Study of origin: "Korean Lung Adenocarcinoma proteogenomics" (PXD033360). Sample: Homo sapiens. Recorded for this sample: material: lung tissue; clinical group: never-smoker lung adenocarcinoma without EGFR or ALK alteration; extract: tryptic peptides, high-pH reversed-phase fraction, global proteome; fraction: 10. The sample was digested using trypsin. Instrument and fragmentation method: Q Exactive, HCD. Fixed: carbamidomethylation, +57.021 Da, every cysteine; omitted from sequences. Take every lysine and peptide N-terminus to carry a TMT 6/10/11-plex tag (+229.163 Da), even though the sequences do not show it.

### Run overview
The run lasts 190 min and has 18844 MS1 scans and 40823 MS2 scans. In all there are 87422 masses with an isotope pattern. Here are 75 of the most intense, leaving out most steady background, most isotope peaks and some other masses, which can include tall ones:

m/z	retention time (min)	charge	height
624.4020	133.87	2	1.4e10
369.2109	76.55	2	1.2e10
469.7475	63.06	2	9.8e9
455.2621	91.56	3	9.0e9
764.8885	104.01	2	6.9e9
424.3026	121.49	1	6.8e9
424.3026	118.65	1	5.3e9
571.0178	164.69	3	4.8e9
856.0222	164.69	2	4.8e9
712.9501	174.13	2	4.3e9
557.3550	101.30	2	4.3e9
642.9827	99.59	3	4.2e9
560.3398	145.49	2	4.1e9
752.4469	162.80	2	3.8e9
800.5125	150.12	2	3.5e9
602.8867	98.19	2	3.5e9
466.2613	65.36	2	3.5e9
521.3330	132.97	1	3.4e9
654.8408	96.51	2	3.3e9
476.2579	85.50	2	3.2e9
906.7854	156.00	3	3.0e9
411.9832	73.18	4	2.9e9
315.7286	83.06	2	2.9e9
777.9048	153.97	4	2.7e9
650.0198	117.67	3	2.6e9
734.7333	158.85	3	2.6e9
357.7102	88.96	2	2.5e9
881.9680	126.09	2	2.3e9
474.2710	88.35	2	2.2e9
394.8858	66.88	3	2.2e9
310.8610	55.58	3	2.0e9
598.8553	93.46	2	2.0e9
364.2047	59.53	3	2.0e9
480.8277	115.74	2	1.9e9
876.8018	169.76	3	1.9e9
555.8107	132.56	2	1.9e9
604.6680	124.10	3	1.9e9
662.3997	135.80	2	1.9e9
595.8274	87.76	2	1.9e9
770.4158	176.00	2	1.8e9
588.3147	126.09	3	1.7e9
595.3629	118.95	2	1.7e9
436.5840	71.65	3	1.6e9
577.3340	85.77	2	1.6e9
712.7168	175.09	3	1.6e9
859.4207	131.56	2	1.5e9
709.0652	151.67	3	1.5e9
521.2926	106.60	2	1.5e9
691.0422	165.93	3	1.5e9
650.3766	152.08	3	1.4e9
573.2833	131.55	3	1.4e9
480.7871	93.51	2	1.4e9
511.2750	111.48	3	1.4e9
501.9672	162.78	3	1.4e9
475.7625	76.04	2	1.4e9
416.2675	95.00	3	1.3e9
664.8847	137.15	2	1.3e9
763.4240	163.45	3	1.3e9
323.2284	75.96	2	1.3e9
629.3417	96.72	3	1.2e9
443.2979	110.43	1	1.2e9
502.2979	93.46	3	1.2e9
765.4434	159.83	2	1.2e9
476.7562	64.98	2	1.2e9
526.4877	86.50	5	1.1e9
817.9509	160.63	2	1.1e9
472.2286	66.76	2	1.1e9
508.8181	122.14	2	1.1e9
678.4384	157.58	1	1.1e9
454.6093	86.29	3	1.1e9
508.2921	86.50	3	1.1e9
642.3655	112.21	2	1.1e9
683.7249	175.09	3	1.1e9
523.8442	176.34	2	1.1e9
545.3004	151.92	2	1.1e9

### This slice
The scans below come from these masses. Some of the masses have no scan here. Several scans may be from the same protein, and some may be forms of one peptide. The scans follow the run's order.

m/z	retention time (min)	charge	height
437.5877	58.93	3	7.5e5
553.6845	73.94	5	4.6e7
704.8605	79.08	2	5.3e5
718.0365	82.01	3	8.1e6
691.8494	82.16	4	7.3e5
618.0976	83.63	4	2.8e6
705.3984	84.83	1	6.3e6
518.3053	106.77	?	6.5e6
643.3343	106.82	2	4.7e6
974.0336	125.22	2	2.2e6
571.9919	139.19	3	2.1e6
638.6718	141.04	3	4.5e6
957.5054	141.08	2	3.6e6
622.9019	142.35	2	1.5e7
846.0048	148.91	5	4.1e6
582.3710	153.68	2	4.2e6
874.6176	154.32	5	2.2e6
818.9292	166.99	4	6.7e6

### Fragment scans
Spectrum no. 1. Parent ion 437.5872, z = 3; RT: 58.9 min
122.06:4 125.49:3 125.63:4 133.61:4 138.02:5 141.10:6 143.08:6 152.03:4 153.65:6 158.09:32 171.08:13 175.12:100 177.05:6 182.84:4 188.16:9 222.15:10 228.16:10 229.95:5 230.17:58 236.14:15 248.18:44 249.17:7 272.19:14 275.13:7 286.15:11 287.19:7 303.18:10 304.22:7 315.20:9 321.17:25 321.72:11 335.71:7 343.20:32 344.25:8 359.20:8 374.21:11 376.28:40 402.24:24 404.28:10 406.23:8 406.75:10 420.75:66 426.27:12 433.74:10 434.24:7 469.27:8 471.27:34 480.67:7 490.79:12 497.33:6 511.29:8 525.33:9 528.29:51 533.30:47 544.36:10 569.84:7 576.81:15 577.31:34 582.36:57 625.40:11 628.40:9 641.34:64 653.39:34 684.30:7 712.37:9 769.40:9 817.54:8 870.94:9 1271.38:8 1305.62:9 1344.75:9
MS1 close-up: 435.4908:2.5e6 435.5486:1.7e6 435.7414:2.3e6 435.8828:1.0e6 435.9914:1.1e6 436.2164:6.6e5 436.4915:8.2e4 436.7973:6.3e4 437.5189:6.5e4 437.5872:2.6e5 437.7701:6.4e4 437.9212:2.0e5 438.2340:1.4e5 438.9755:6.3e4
Suggested sequence: GRVGAP(ox)GPAGAR, probability 0.90
Identified fragments:
m/z 175.12: y1
m/z 303.18: y3
m/z 374.21: y4
m/z 471.27: y5
m/z 236.14: y5^2
m/z 528.29: y6
m/z 641.34: y7
m/z 321.17: y7^2
m/z 712.37: y8
m/z 769.40: y9
m/z 287.19: b1
m/z 222.15: b2^2
m/z 335.71: b5^2
m/z 420.75: b7^2
m/z 469.27: b8^2
m/z 533.30: b10^2
m/z 158.09: y1-NH3
m/z 286.15: y3-NH3
m/z 426.27: b2-NH3
m/z 525.33: b3-NH3
m/z 582.36: b4-NH3
m/z 653.39: b5-NH3
m/z 143.08: internal P(ox)G-CO
m/z 171.08: internal P(ox)G
m/z 230.17: cleaved tag

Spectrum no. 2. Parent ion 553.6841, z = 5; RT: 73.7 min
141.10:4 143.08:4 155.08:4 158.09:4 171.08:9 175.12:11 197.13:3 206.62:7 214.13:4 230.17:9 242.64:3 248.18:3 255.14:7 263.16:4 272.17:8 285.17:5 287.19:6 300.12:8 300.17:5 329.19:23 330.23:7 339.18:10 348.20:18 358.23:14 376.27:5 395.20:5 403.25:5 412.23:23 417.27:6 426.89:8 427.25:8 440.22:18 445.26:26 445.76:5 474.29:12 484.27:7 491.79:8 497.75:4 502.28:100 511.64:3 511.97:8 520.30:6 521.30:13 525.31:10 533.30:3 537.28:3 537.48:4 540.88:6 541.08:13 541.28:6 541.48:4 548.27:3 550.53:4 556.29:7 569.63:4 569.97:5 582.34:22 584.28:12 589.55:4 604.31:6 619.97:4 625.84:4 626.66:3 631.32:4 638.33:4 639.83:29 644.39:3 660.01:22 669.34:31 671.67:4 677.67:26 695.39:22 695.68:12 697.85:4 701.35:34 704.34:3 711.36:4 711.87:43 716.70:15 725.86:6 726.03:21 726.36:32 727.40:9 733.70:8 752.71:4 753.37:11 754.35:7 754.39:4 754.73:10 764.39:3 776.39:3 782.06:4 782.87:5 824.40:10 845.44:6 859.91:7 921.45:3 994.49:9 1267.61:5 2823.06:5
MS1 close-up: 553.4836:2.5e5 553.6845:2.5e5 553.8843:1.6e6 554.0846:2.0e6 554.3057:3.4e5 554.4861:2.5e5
Suggested sequence: GASGPAGVRGPNGDAGRP(ox)GEP(ox)GLM(ox)GPR, probability 0.35
Identified fragments:
m/z 175.12: y1
m/z 272.17: y2
m/z 329.19: y3
m/z 287.19: b1
m/z 358.23: b2
m/z 445.26: b3
m/z 502.28: b4
m/z 727.40: b7
m/z 491.79: b9^2
m/z 520.30: b10^2
m/z 625.84: b12^2
m/z 711.87: b14^2
m/z 569.63: b17^3
m/z 669.34: b20^3
m/z 726.03: b22^3
m/z 158.09: y1-NH3
m/z 255.14: y2-NH3
m/z 412.23: y4-CH4SO
m/z 525.31: y5-CH4SO
m/z 582.34: y6-CH4SO
m/z 695.39: y7-CH4SO
m/z 427.25: b3-H2O
m/z 484.27: b4-H2O
m/z 845.44: b17-NH3^2
m/z 994.49: b20-H2O^2
m/z 330.23: a2
m/z 417.27: a3
m/z 474.29: a4
m/z 540.88: precursor-CH4SO^5
m/z 285.17: internal AGR
m/z 300.12: internal P(ox)GE
m/z 230.17: cleaved tag
m/z 541.08: precursor-CH4SO^5 isotope
m/z 541.28: precursor-CH4SO^5 2nd isotope
m/z 541.48: precursor-CH4SO^5 3rd isotope
m/z 569.97: b17^3 isotope
m/z 726.36: b22^3 isotope

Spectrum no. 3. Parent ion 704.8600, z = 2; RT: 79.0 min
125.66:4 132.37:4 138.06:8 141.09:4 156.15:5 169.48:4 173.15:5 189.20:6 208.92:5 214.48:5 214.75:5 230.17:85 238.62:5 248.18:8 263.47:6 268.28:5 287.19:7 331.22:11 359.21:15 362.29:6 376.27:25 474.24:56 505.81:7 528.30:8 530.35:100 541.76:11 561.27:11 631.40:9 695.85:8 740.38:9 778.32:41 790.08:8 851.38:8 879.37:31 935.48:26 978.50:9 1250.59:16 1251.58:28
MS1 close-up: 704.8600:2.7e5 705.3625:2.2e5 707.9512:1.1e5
Suggested sequence: EDSGCTPGK, probability 0.90
Identified fragments:
m/z 376.27: y1
m/z 530.35: y3
m/z 631.40: y4
m/z 935.48: y7
m/z 359.21: b1
m/z 474.24: b2
m/z 561.27: b3
m/z 778.32: b5
m/z 879.37: b6
m/z 331.22: a1
m/z 851.38: a6
m/z 695.85: precursor-H2O^2
m/z 230.17: cleaved tag

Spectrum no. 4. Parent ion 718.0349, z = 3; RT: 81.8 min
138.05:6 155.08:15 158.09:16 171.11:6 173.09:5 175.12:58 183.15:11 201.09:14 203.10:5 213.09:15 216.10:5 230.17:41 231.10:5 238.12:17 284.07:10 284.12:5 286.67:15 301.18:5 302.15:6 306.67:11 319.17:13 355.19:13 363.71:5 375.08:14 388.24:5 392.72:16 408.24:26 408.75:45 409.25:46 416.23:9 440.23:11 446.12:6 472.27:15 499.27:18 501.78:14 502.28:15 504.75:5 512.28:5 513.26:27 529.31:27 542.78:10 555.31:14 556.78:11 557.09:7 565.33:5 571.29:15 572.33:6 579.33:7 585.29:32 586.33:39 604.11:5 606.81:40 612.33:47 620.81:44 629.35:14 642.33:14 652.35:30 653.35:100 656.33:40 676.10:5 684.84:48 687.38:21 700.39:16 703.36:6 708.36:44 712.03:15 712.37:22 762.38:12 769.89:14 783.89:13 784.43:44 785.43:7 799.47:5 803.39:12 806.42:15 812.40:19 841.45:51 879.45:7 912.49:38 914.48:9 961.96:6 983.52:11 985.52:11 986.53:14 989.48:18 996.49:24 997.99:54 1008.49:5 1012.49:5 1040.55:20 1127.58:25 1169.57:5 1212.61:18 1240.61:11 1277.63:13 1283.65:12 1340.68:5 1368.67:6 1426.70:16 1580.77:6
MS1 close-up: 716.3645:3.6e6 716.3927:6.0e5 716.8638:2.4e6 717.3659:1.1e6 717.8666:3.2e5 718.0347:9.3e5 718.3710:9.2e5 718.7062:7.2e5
Suggested sequence: GERGPP(ox)GESGAAGPTGPIGSR, probability 0.70
Identified fragments:
m/z 175.12: y1
m/z 319.17: y3
m/z 529.31: y5
m/z 586.33: y6
m/z 687.38: y7
m/z 784.43: y8
m/z 392.72: y8^2
m/z 841.45: y9
m/z 912.49: y10
m/z 983.52: y11
m/z 1040.55: y12
m/z 1127.58: y13
m/z 1426.70: y16
m/z 762.38: y17^2
m/z 1580.77: y18
m/z 416.23: b2
m/z 572.33: b3
m/z 286.67: b3^2
m/z 629.35: b4
m/z 363.71: b5^2
m/z 513.26: b8^2
m/z 556.78: b9^2
m/z 1169.57: b10
m/z 585.29: b10^2
m/z 1240.61: b11
m/z 620.81: b11^2
m/z 656.33: b12^2
m/z 1368.67: b13
m/z 684.84: b13^2
m/z 783.89: b15^2
m/z 812.40: b16^2
m/z 158.09: y1-NH3
m/z 302.15: y3-NH3
m/z 512.28: y5-NH3
m/z 555.31: b3-NH3
m/z 612.33: b4-NH3
m/z 306.67: b4-NH3^2
m/z 355.19: b5-NH3^2
m/z 879.45: b7-NH3
m/z 440.23: b7-NH3^2
m/z 1008.49: b8-NH3
m/z 504.75: b8-NH3^2
m/z 803.39: b16-H2O^2
m/z 388.24: a2
m/z 1212.61: a11
m/z 1340.68: a13
m/z 712.03: precursor-H2O^3
m/z 712.37: precursor-NH3^3
m/z 155.08: internal GP
m/z 171.11: internal IG
m/z 216.10: internal SGA
m/z 230.17: cleaved tag

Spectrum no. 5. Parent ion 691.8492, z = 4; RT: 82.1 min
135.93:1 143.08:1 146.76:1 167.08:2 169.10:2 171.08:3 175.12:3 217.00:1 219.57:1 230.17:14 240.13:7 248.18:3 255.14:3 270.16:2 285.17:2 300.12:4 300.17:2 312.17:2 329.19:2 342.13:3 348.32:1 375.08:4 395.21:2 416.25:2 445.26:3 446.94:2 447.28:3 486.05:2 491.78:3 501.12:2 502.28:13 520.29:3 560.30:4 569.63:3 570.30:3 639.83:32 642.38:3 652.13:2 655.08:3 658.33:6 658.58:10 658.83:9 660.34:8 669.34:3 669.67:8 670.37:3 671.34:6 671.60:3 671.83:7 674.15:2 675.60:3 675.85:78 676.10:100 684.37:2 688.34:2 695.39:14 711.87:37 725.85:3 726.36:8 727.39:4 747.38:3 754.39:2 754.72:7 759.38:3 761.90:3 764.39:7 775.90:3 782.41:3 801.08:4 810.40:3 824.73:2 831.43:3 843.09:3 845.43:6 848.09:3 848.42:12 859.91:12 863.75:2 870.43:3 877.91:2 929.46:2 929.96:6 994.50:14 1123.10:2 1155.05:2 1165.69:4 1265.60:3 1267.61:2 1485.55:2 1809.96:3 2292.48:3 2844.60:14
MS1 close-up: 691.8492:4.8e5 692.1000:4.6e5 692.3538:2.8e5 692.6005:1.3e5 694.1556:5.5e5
Suggested sequence: GASGPAGVRGPNGDAGRP(ox)GEP(ox)GLM(ox)GPR, probability 0.70
Identified fragments:
m/z 175.12: y1
m/z 329.19: y3
m/z 759.38: y7
m/z 671.83: y13^2
m/z 445.26: b3
m/z 502.28: b4
m/z 670.37: b6
m/z 727.39: b7
m/z 491.78: b9^2
m/z 520.29: b10^2
m/z 711.87: b14^2
m/z 747.38: b15^2
m/z 775.90: b16^2
m/z 569.63: b17^3
m/z 669.34: b20^3
m/z 255.14: y2-NH3
m/z 312.17: y3-NH3
m/z 695.39: y7-CH4SO
m/z 639.83: y13-CH4SO^2
m/z 560.30: b11-NH3^2
m/z 845.43: b17-NH3^2
m/z 994.50: b20-H2O^2
m/z 642.38: a6
m/z 675.85: precursor-CH4SO^4
m/z 285.17: internal AGR
m/z 300.12: internal P(ox)GE
m/z 230.17: cleaved tag
m/z 676.10: precursor-CH4SO^4 isotope

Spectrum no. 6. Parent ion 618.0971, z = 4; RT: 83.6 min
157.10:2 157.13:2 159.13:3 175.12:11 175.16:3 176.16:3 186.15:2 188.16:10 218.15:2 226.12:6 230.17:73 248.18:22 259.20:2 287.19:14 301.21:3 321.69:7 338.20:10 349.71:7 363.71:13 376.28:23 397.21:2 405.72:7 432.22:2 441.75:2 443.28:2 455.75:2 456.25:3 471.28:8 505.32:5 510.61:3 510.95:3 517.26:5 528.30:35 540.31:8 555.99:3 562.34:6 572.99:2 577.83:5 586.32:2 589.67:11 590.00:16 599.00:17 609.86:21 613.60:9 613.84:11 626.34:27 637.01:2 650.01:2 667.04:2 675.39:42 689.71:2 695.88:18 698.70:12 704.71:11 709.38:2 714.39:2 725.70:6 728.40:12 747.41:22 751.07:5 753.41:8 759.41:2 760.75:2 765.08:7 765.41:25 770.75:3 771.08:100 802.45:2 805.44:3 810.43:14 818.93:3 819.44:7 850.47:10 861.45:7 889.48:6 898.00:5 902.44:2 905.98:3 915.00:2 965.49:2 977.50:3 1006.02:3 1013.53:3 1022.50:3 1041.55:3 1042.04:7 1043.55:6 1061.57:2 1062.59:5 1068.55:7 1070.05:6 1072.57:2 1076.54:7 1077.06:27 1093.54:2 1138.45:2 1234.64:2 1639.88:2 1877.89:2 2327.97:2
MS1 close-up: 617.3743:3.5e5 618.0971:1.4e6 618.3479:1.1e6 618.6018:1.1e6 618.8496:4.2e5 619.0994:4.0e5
Suggested sequence: GPSGPQGIRGDKGEP(ox)GEK, probability 0.90
Identified fragments:
m/z 376.28: y1
m/z 505.32: y2
m/z 562.34: y3
m/z 675.39: y4
m/z 338.20: y4^2
m/z 861.45: y6
m/z 609.86: y7^2
m/z 695.88: y9^2
m/z 572.99: y12^3
m/z 667.04: y15^3
m/z 728.40: y17^3
m/z 287.19: b1
m/z 471.28: b3
m/z 528.30: b4
m/z 753.41: b6
m/z 810.43: b7
m/z 540.31: b9^2
m/z 626.34: b11^2
m/z 555.99: b13^3
m/z 898.00: b14^2
m/z 599.00: b14^3
m/z 698.70: b17^3
m/z 765.41: y10-NH3^2
m/z 850.47: y12-NH3^2
m/z 1062.59: b9-NH3
m/z 1234.64: b11-NH3
m/z 889.48: b14-NH3^2
m/z 259.20: a1
m/z 443.28: a3
m/z 613.60: precursor-H2O^4
m/z 613.84: precursor-NH3^4
m/z 226.12: internal PQ
m/z 230.17: cleaved tag

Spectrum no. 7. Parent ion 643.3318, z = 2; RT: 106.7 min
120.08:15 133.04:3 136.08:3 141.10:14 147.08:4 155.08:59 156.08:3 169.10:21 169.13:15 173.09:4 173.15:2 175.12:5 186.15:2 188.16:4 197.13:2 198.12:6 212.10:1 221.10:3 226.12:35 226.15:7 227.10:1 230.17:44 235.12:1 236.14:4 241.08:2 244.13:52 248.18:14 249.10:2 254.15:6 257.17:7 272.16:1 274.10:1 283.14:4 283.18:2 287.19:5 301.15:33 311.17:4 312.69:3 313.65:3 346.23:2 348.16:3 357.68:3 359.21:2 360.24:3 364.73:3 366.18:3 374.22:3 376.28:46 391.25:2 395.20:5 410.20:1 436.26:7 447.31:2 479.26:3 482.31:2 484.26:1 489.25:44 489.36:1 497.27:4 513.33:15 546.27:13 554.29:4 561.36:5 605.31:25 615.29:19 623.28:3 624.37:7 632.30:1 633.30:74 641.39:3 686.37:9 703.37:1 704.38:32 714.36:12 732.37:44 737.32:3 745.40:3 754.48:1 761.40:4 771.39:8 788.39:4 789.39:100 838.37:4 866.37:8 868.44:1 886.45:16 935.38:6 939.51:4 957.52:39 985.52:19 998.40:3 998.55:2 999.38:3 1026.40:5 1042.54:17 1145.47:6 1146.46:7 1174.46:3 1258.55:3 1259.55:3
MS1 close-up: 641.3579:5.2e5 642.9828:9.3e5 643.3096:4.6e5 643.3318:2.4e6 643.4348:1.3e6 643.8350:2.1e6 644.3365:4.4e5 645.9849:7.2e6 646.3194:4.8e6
Suggested sequence: GSDGSVGPVGPAG, probability 0.99
Identified fragments:
m/z 147.08: y2
m/z 244.13: y3
m/z 301.15: y4
m/z 497.27: y6
m/z 554.29: y7
m/z 287.19: b1
m/z 374.22: b2
m/z 489.25: b3
m/z 546.27: b4
m/z 633.30: b5
m/z 732.37: b6
m/z 789.39: b7
m/z 886.45: b8
m/z 985.52: b9
m/z 1042.54: b10
m/z 226.12: y3-H2O
m/z 283.14: y4-H2O
m/z 615.29: b5-H2O
m/z 714.36: b6-H2O
m/z 771.39: b7-H2O
m/z 868.44: b8-H2O
m/z 346.23: a2
m/z 605.31: a5
m/z 704.38: a6
m/z 761.40: a7
m/z 957.52: a9
m/z 141.10: internal PA-CO
m/z 155.08: internal GP
m/z 169.10: internal PA
m/z 169.13: internal PV-CO
m/z 197.13: internal PV
m/z 254.15: internal VGP
m/z 311.17: internal GPVG
m/z 230.17: cleaved tag

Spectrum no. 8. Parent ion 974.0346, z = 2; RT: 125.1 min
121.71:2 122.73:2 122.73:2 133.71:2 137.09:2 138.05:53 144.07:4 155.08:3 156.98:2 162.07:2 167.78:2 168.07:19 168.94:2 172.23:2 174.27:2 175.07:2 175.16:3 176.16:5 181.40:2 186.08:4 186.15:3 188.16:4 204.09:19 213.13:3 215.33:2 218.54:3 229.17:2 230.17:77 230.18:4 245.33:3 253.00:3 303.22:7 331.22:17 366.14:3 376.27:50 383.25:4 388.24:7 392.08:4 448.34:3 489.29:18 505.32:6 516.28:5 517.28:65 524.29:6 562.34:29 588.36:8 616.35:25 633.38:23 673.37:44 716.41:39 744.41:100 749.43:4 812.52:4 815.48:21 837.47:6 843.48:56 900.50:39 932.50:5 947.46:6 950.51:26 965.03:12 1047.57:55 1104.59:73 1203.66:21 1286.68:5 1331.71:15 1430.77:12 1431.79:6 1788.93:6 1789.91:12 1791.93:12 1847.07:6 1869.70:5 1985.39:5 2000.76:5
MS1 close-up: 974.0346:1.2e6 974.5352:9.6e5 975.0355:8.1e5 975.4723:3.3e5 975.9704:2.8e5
Suggested sequence: TGEVGAVGPP(ox)GFAGEK, probability 0.75
Identified fragments:
m/z 376.27: y1
m/z 505.32: y2
m/z 562.34: y3
m/z 633.38: y4
m/z 837.47: y6
m/z 950.51: y7
m/z 1047.57: y8
m/z 524.29: y8^2
m/z 1104.59: y9
m/z 1203.66: y10
m/z 1331.71: y12
m/z 1430.77: y13
m/z 331.22: b1
m/z 388.24: b2
m/z 517.28: b3
m/z 616.35: b4
m/z 673.37: b5
m/z 744.41: b6
m/z 843.48: b7
m/z 900.50: b8
m/z 932.50: y7-H2O
m/z 303.22: a1
m/z 489.29: a3
m/z 588.36: a4
m/z 716.41: a6
m/z 815.48: a7
m/z 965.03: precursor-H2O^2
m/z 155.08: internal GP
m/z 230.17: cleaved tag

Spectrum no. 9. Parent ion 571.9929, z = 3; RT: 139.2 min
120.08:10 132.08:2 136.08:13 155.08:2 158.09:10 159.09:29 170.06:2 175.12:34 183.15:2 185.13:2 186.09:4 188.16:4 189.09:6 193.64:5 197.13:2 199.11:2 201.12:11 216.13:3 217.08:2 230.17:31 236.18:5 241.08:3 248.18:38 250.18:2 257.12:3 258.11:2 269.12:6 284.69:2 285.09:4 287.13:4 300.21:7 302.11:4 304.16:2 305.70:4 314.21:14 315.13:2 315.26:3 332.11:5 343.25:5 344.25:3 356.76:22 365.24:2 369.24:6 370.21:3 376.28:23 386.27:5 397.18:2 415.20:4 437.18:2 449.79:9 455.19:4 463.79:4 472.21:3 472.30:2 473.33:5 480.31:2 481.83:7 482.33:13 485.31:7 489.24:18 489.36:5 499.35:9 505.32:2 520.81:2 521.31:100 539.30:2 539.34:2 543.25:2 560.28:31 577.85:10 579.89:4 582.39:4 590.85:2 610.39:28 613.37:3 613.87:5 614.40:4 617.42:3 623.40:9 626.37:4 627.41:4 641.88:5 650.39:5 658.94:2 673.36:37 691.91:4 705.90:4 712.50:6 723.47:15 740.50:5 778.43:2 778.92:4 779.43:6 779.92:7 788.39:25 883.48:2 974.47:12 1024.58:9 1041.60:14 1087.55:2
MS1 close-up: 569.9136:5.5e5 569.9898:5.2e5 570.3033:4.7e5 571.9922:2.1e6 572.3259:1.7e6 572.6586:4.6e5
Suggested sequence: RLQLWDIAGQER, probability 0.99
Identified fragments:
m/z 175.12: y1
m/z 304.16: y2
m/z 489.24: y4
m/z 560.28: y5
m/z 673.36: y6
m/z 788.39: y7
m/z 974.47: y8
m/z 1087.55: y9
m/z 386.27: b1
m/z 193.64: b1^2
m/z 499.35: b2
m/z 250.18: b2^2
m/z 627.41: b3
m/z 314.21: b3^2
m/z 740.50: b4
m/z 463.79: b5^2
m/z 1041.60: b6
m/z 521.31: b6^2
m/z 577.85: b7^2
m/z 613.37: b8^2
m/z 641.88: b9^2
m/z 705.90: b10^2
m/z 158.09: y1-NH3
m/z 287.13: y2-NH3
m/z 415.20: y3-NH3
m/z 472.21: y4-NH3
m/z 543.25: y5-NH3
m/z 482.33: b2-NH3
m/z 610.39: b3-NH3
m/z 305.70: b3-NH3^2
m/z 723.47: b4-NH3
m/z 1024.58: b6-NH3
m/z 712.50: a4
m/z 185.13: internal IA
m/z 186.09: internal GQ
m/z 257.12: internal AGQ
m/z 258.11: internal QE
m/z 302.11: internal WD
m/z 315.13: internal GQE
m/z 370.21: internal IAGQ
m/z 159.09: immonium W
m/z 230.17: cleaved tag
m/z 613.87: b8^2 isotope

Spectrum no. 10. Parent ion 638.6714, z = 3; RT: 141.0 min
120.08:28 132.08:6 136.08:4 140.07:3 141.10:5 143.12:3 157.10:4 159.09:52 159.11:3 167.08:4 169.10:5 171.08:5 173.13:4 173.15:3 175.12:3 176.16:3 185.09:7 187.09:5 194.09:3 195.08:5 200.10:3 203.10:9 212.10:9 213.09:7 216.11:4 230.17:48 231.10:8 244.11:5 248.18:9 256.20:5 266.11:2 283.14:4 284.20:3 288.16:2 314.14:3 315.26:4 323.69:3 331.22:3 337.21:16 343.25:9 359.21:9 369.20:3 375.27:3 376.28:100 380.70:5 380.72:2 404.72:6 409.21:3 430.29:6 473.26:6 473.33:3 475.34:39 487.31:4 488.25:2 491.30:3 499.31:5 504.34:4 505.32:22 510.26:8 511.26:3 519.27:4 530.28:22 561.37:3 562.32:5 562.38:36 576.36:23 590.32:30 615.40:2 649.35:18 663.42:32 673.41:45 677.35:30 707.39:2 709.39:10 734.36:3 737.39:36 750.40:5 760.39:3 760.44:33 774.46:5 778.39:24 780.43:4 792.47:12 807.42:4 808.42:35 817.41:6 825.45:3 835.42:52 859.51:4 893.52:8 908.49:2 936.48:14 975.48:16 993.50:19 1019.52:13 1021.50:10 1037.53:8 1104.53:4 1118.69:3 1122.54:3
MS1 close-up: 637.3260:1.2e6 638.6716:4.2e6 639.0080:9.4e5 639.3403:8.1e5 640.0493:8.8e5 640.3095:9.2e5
Suggested sequence: ENGFTGWTETSVK, probability 0.99
Identified fragments:
m/z 376.28: y1
m/z 475.34: y2
m/z 562.38: y3
m/z 663.42: y4
m/z 792.47: y5
m/z 893.52: y6
m/z 359.21: b1
m/z 473.26: b2
m/z 530.28: b3
m/z 677.35: b4
m/z 778.39: b5
m/z 835.42: b6
m/z 1021.50: b7
m/z 1122.54: b8
m/z 774.46: y5-H2O
m/z 760.39: b5-H2O
m/z 817.41: b6-H2O
m/z 1104.53: b8-H2O
m/z 331.22: a1
m/z 649.35: a4
m/z 750.40: a5
m/z 807.42: a6
m/z 993.50: a7
m/z 203.10: internal TE-CO
m/z 213.09: internal TE-H2O
m/z 216.11: internal GW-CO
m/z 231.10: internal TE
m/z 244.11: internal GW
m/z 288.16: internal TSV
m/z 120.08: immonium F
m/z 159.09: immonium W
m/z 230.17: cleaved tag

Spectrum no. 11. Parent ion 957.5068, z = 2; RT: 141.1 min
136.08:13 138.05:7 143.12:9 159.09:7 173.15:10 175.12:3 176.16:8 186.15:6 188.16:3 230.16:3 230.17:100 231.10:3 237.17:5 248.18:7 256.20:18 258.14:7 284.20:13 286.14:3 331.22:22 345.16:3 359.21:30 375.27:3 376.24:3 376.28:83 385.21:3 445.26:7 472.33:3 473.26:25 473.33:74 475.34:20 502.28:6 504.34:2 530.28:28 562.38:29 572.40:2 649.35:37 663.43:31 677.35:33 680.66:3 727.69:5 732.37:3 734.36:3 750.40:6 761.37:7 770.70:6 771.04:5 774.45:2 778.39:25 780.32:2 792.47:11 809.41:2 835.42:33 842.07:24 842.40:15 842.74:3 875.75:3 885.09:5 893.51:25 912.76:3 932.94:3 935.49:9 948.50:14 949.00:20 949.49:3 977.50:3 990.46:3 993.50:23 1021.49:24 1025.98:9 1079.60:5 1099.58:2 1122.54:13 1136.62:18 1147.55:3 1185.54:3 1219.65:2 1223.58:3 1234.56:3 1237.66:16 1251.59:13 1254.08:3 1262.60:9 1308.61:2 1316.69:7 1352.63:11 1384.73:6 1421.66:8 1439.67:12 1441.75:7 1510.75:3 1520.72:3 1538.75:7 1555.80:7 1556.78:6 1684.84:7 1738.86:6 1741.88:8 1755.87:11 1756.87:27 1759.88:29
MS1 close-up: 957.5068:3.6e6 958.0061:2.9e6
Same neutral mass as scan 10, at another charge and at about the same time. Recurring here: that scan's b7, b8, y1, y2, y3, y4, y5 and y6.
Suggested sequence: ENGFTGWTETSVK, probability 0.99
Identified fragments:
m/z 376.28: y1
m/z 475.34: y2
m/z 562.38: y3
m/z 663.43: y4
m/z 792.47: y5
m/z 893.51: y6
m/z 1079.60: y7
m/z 1136.62: y8
m/z 1237.66: y9
m/z 1384.73: y10
m/z 1441.75: y11
m/z 1555.80: y12
m/z 359.21: b1
m/z 473.26: b2
m/z 530.28: b3
m/z 677.35: b4
m/z 778.39: b5
m/z 835.42: b6
m/z 1021.49: b7
m/z 1122.54: b8
m/z 1251.59: b9
m/z 1352.63: b10
m/z 1439.67: b11
m/z 774.45: y5-H2O
m/z 1219.65: y9-H2O
m/z 761.37: b5-NH3
m/z 1234.56: b9-NH3
m/z 1421.66: b11-H2O
m/z 1520.72: b12-H2O
m/z 331.22: a1
m/z 445.26: a2
m/z 502.28: a3
m/z 649.35: a4
m/z 750.40: a5
m/z 993.50: a7
m/z 1223.58: a9
m/z 948.50: precursor-H2O^2
m/z 949.00: precursor-NH3^2
m/z 231.10: internal TE
m/z 345.16: internal TGW
m/z 159.09: immonium W
m/z 230.17: cleaved tag

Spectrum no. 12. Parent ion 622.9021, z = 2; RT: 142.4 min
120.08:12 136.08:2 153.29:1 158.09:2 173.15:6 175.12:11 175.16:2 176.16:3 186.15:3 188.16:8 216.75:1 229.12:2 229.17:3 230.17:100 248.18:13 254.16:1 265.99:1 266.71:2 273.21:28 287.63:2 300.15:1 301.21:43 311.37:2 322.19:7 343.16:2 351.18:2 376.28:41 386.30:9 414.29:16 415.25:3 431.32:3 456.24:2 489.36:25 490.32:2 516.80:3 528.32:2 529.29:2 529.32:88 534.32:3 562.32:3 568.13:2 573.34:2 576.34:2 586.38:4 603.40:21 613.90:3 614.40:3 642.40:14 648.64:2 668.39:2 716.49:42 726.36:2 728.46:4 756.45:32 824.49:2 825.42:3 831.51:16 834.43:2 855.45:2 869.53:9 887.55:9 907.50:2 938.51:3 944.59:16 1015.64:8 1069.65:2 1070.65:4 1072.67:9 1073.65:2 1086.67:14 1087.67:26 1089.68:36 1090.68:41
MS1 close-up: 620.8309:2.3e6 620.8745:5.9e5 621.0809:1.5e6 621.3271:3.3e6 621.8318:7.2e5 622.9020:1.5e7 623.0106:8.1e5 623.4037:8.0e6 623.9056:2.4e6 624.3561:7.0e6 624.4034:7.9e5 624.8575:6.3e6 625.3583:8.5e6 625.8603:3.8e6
Suggested sequence: ALDINIK, probability 0.55 or ALDLNLK, probability 0.40
Identified fragments (top candidate):
m/z 376.28: y1
m/z 489.36: y2
m/z 603.40: y3
m/z 716.49: y4
m/z 831.51: y5
m/z 944.59: y6
m/z 301.21: b1
m/z 414.29: b2
m/z 529.32: b3
m/z 642.40: b4
m/z 756.45: b5
m/z 869.53: b6
m/z 586.38: y3-NH3
m/z 273.21: a1
m/z 386.30: a2
m/z 728.46: a5
m/z 613.90: precursor-H2O^2
m/z 229.12: internal LD
m/z 343.16: internal DIN
m/z 456.24: internal LDIN
m/z 230.17: cleaved tag
m/z 614.40: precursor-H2O^2 isotope

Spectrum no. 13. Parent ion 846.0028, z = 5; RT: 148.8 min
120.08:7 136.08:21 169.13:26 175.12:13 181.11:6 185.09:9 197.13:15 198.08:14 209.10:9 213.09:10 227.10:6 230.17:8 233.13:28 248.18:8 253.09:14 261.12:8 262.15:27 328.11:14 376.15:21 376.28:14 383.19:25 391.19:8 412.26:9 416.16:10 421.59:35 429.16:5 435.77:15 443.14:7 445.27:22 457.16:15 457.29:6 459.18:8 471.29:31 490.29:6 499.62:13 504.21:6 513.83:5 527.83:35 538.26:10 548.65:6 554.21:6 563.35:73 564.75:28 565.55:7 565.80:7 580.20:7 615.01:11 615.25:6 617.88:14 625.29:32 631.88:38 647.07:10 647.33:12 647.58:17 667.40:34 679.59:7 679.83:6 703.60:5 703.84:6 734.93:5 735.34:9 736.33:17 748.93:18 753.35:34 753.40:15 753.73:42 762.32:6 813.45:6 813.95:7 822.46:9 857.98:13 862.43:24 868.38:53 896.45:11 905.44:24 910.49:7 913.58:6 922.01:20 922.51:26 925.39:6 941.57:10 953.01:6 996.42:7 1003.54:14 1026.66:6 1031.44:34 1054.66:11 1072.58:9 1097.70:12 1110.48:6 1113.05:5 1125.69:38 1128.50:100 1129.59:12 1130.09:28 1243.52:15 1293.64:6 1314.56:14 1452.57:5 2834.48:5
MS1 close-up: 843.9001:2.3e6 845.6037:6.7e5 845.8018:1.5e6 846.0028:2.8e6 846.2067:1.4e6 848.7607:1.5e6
Suggested sequence: RITAAQALAHAYFAQYHDPDDEPVADPYDQSFESR via the M+2 peak, probability 0.95
Identified fragments:
m/z 175.12: y1
m/z 262.15: y2
m/z 391.19: y3
m/z 538.26: y4
m/z 625.29: y5
m/z 753.35: y6
m/z 868.38: y7
m/z 1031.44: y8
m/z 1128.50: y9
m/z 564.75: y9^2
m/z 1243.52: y10
m/z 1314.56: y11
m/z 435.77: b6^2
m/z 941.57: b7
m/z 471.29: b7^2
m/z 1054.66: b8
m/z 527.83: b8^2
m/z 1125.69: b9
m/z 563.35: b9^2
m/z 631.88: b10^2
m/z 421.59: b10^3
m/z 667.40: b11^2
m/z 445.27: b11^3
m/z 748.93: b12^2
m/z 499.62: b12^3
m/z 822.46: b13^2
m/z 548.65: b13^3
m/z 857.98: b14^2
m/z 922.01: b15^2
m/z 615.01: b15^3
m/z 1003.54: b16^2
m/z 1129.59: b18^2
m/z 862.43: b21^3
m/z 905.44: b22^3
m/z 261.12: y4-NH3^2
m/z 735.34: y6-H2O
m/z 736.33: y6-NH3
m/z 1110.48: y9-H2O
m/z 813.95: b13-NH3^2
m/z 913.58: a7
m/z 1026.66: a8
m/z 1097.70: a9
m/z 169.13: internal PV-CO
m/z 181.11: internal AH-CO
m/z 185.09: internal DP-CO
m/z 197.13: internal PV
m/z 209.10: internal AH
m/z 213.09: internal DP
m/z 227.10: internal EP
m/z 253.09: internal HD
m/z 328.11: internal DPD
m/z 376.15: internal DPY
m/z 383.19: internal PVAD
m/z 416.16: internal YHD
m/z 443.14: internal DPDD
m/z 457.16: internal PDDE
m/z 504.21: internal PYDQ
m/z 554.21: internal PDDEP
m/z 120.08: immonium F
m/z 136.08: immonium Y
m/z 230.17: cleaved tag
m/z 922.51: b15^2 isotope
m/z 1130.09: b18^2 isotope

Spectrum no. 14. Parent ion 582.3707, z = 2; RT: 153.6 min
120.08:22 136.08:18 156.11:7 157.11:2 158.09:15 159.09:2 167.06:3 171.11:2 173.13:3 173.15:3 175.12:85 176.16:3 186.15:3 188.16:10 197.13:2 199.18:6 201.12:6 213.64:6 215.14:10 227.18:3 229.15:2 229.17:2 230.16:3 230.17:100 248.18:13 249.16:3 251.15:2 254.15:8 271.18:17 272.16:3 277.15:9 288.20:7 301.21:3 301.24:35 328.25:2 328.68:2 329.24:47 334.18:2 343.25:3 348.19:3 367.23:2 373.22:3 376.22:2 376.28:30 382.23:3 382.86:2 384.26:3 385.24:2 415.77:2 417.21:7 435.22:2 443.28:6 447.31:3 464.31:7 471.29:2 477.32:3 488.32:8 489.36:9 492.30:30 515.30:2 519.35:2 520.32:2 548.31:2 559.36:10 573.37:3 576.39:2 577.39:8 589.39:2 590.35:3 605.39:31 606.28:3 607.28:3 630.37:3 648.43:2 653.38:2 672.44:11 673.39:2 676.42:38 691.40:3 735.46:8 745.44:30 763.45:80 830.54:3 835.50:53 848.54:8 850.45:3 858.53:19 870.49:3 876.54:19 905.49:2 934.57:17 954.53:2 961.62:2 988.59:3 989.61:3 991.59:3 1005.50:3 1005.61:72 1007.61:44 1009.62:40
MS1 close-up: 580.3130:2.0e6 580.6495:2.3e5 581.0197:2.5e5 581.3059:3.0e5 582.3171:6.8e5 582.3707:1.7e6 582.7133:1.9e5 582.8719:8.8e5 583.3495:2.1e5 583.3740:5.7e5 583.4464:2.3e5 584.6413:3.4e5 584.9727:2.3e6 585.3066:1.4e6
Suggested sequence: VYLASLIR, probability 0.99
Identified fragments:
m/z 175.12: y1
m/z 288.20: y2
m/z 488.32: y4
m/z 559.36: y5
m/z 672.44: y6
m/z 835.50: y7
m/z 329.24: b1
m/z 492.30: b2
m/z 605.39: b3
m/z 676.42: b4
m/z 763.45: b5
m/z 876.54: b6
m/z 157.11: y1-H2O
m/z 158.09: y1-NH3
m/z 271.18: y2-NH3
m/z 384.26: y3-NH3
m/z 471.29: y4-NH3
m/z 745.44: b5-H2O
m/z 858.53: b6-H2O
m/z 301.24: a1
m/z 464.31: a2
m/z 577.39: a3
m/z 648.43: a4
m/z 735.46: a5
m/z 848.54: a6
m/z 573.37: precursor-H2O^2
m/z 173.13: internal SL-CO
m/z 199.18: internal LI-CO
m/z 201.12: internal SL
m/z 227.18: internal LI
m/z 249.16: internal YL-CO
m/z 254.15: internal LAS-H2O
m/z 272.16: internal LAS
m/z 277.15: internal YL
m/z 348.19: internal YLA
m/z 385.24: internal LASL
m/z 435.22: internal YLAS
m/z 136.08: immonium Y
m/z 230.17: cleaved tag

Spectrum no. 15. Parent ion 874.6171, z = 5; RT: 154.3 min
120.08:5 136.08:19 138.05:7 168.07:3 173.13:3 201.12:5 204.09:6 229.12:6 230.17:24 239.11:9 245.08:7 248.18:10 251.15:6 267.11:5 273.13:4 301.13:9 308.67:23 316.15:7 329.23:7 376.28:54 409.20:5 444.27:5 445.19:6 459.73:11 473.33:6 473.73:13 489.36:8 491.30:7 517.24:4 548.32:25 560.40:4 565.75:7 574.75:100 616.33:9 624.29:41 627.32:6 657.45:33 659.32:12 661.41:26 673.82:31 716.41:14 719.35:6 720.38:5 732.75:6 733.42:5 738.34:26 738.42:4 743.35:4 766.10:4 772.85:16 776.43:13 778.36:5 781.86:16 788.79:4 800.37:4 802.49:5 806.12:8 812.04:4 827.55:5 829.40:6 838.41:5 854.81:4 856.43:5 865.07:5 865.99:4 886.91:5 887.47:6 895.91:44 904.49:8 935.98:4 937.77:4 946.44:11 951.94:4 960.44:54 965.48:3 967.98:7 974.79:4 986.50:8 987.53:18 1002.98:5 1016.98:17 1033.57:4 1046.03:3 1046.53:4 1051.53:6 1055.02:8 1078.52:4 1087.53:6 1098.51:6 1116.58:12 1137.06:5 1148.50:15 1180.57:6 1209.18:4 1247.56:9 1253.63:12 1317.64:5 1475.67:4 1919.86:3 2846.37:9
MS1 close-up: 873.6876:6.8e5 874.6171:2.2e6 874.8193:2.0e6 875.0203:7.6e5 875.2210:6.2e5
Suggested sequence: RDDSNESDVVESLDEIYHTGTFAQIHEM(ox)QDLGDK via the M+1 peak, probability 0.90
Identified fragments:
m/z 376.28: y1
m/z 491.30: y2
m/z 548.32: y3
m/z 661.41: y4
m/z 776.43: y5
m/z 904.49: y6
m/z 1051.53: y7
m/z 1180.57: y8
m/z 1317.64: y9
m/z 659.32: y9^2
m/z 967.98: y15^2
m/z 251.15: b2^2
m/z 616.33: b3
m/z 308.67: b3^2
m/z 409.20: b5^2
m/z 946.44: b6
m/z 473.73: b6^2
m/z 517.24: b7^2
m/z 1148.50: b8
m/z 574.75: b8^2
m/z 1247.56: b9
m/z 624.29: b9^2
m/z 673.82: b10^2
m/z 1475.67: b11
m/z 738.34: b11^2
m/z 781.86: b12^2
m/z 838.41: b13^2
m/z 895.91: b14^2
m/z 1919.86: b15
m/z 960.44: b15^2
m/z 1016.98: b16^2
m/z 1098.51: b17^2
m/z 778.36: b18^3
m/z 812.04: b19^3
m/z 887.47: y6-NH3
m/z 987.53: y7-CH4SO
m/z 1116.58: y8-CH4SO
m/z 1253.63: y9-CH4SO
m/z 627.32: y9-CH4SO^2
m/z 935.98: y15-CH4SO^2
m/z 1078.52: y17-NH3^2
m/z 800.37: b5-NH3
m/z 565.75: b8-H2O^2
m/z 772.85: b12-H2O^2
m/z 829.40: b13-H2O^2
m/z 886.91: b14-H2O^2
m/z 173.13: internal SL-CO
m/z 201.12: internal SL
m/z 229.12: internal VE
m/z 239.11: internal HT
m/z 245.08: internal DE
m/z 267.11: internal HE
m/z 273.13: internal YH-CO
m/z 301.13: internal YH
m/z 316.15: internal VES
m/z 445.19: internal ESLD
m/z 120.08: immonium F
m/z 136.08: immonium Y
m/z 230.17: cleaved tag

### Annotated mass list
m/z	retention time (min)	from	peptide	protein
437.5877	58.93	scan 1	GRVGAP(ox)GPAGAR	COL1A2
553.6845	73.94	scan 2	GASGPAGVRGPNGDAGRP(ox)GEP(ox)GLM(ox)GPR (only a guess)	COL1A2, if the peptide is right
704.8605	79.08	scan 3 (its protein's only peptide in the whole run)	EDSGCTPGK	P2RX1 (rests on one peptide)
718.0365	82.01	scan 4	GERGPP(ox)GESGAAGPTGPIGSR (uncertain)	COL1A2, if the peptide is right
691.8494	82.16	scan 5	GASGPAGVRGPNGDAGRP(ox)GEP(ox)GLM(ox)GPR (uncertain)	COL1A2, if the peptide is right
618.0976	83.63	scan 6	GPSGPQGIRGDKGEP(ox)GEK	COL1A2
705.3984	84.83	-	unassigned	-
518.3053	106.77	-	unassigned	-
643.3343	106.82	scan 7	GSDGSVGPVGPAG	COL1A2
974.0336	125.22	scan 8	TGEVGAVGPP(ox)GFAGEK (uncertain)	COL1A2, if the peptide is right
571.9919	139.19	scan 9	RLQLWDIAGQER	RAB29 (or a close relative)
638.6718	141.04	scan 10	ENGFTGWTETSVK	RAB29
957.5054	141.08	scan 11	ENGFTGWTETSVK	RAB29
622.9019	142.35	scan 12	ALDINIK (I or L uncertain)	UQCRB (or a close relative)
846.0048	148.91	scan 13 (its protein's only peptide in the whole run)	RITAAQALAHAYFAQYHDPDDEPVADPYDQSFESR via the M+2 peak	MAPK14 (rests on one peptide)
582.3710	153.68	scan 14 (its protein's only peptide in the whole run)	VYLASLIR	PSMD7 (rests on one peptide)
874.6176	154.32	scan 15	RDDSNESDVVESLDEIYHTGTFAQIHEM(ox)QDLGDK via the M+1 peak	LONP1
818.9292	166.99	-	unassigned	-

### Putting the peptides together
- Scans 1, 6 and 7: 3 peptides of Collagen alpha-2(I) chain (COL1A2, P08123). These scans cover residues 223-247 and 997-1014 of its 1366 residues. Scans 2, 4, 5 and 8 may belong here too.
- Scans 9, 10 and 11: 2 peptides of Ras-related protein Rab-7L1 (RAB29, O14966). These scans cover residues 58-69 and 145-157 of its 203 residues. 1 of the peptides could also come from a close relative.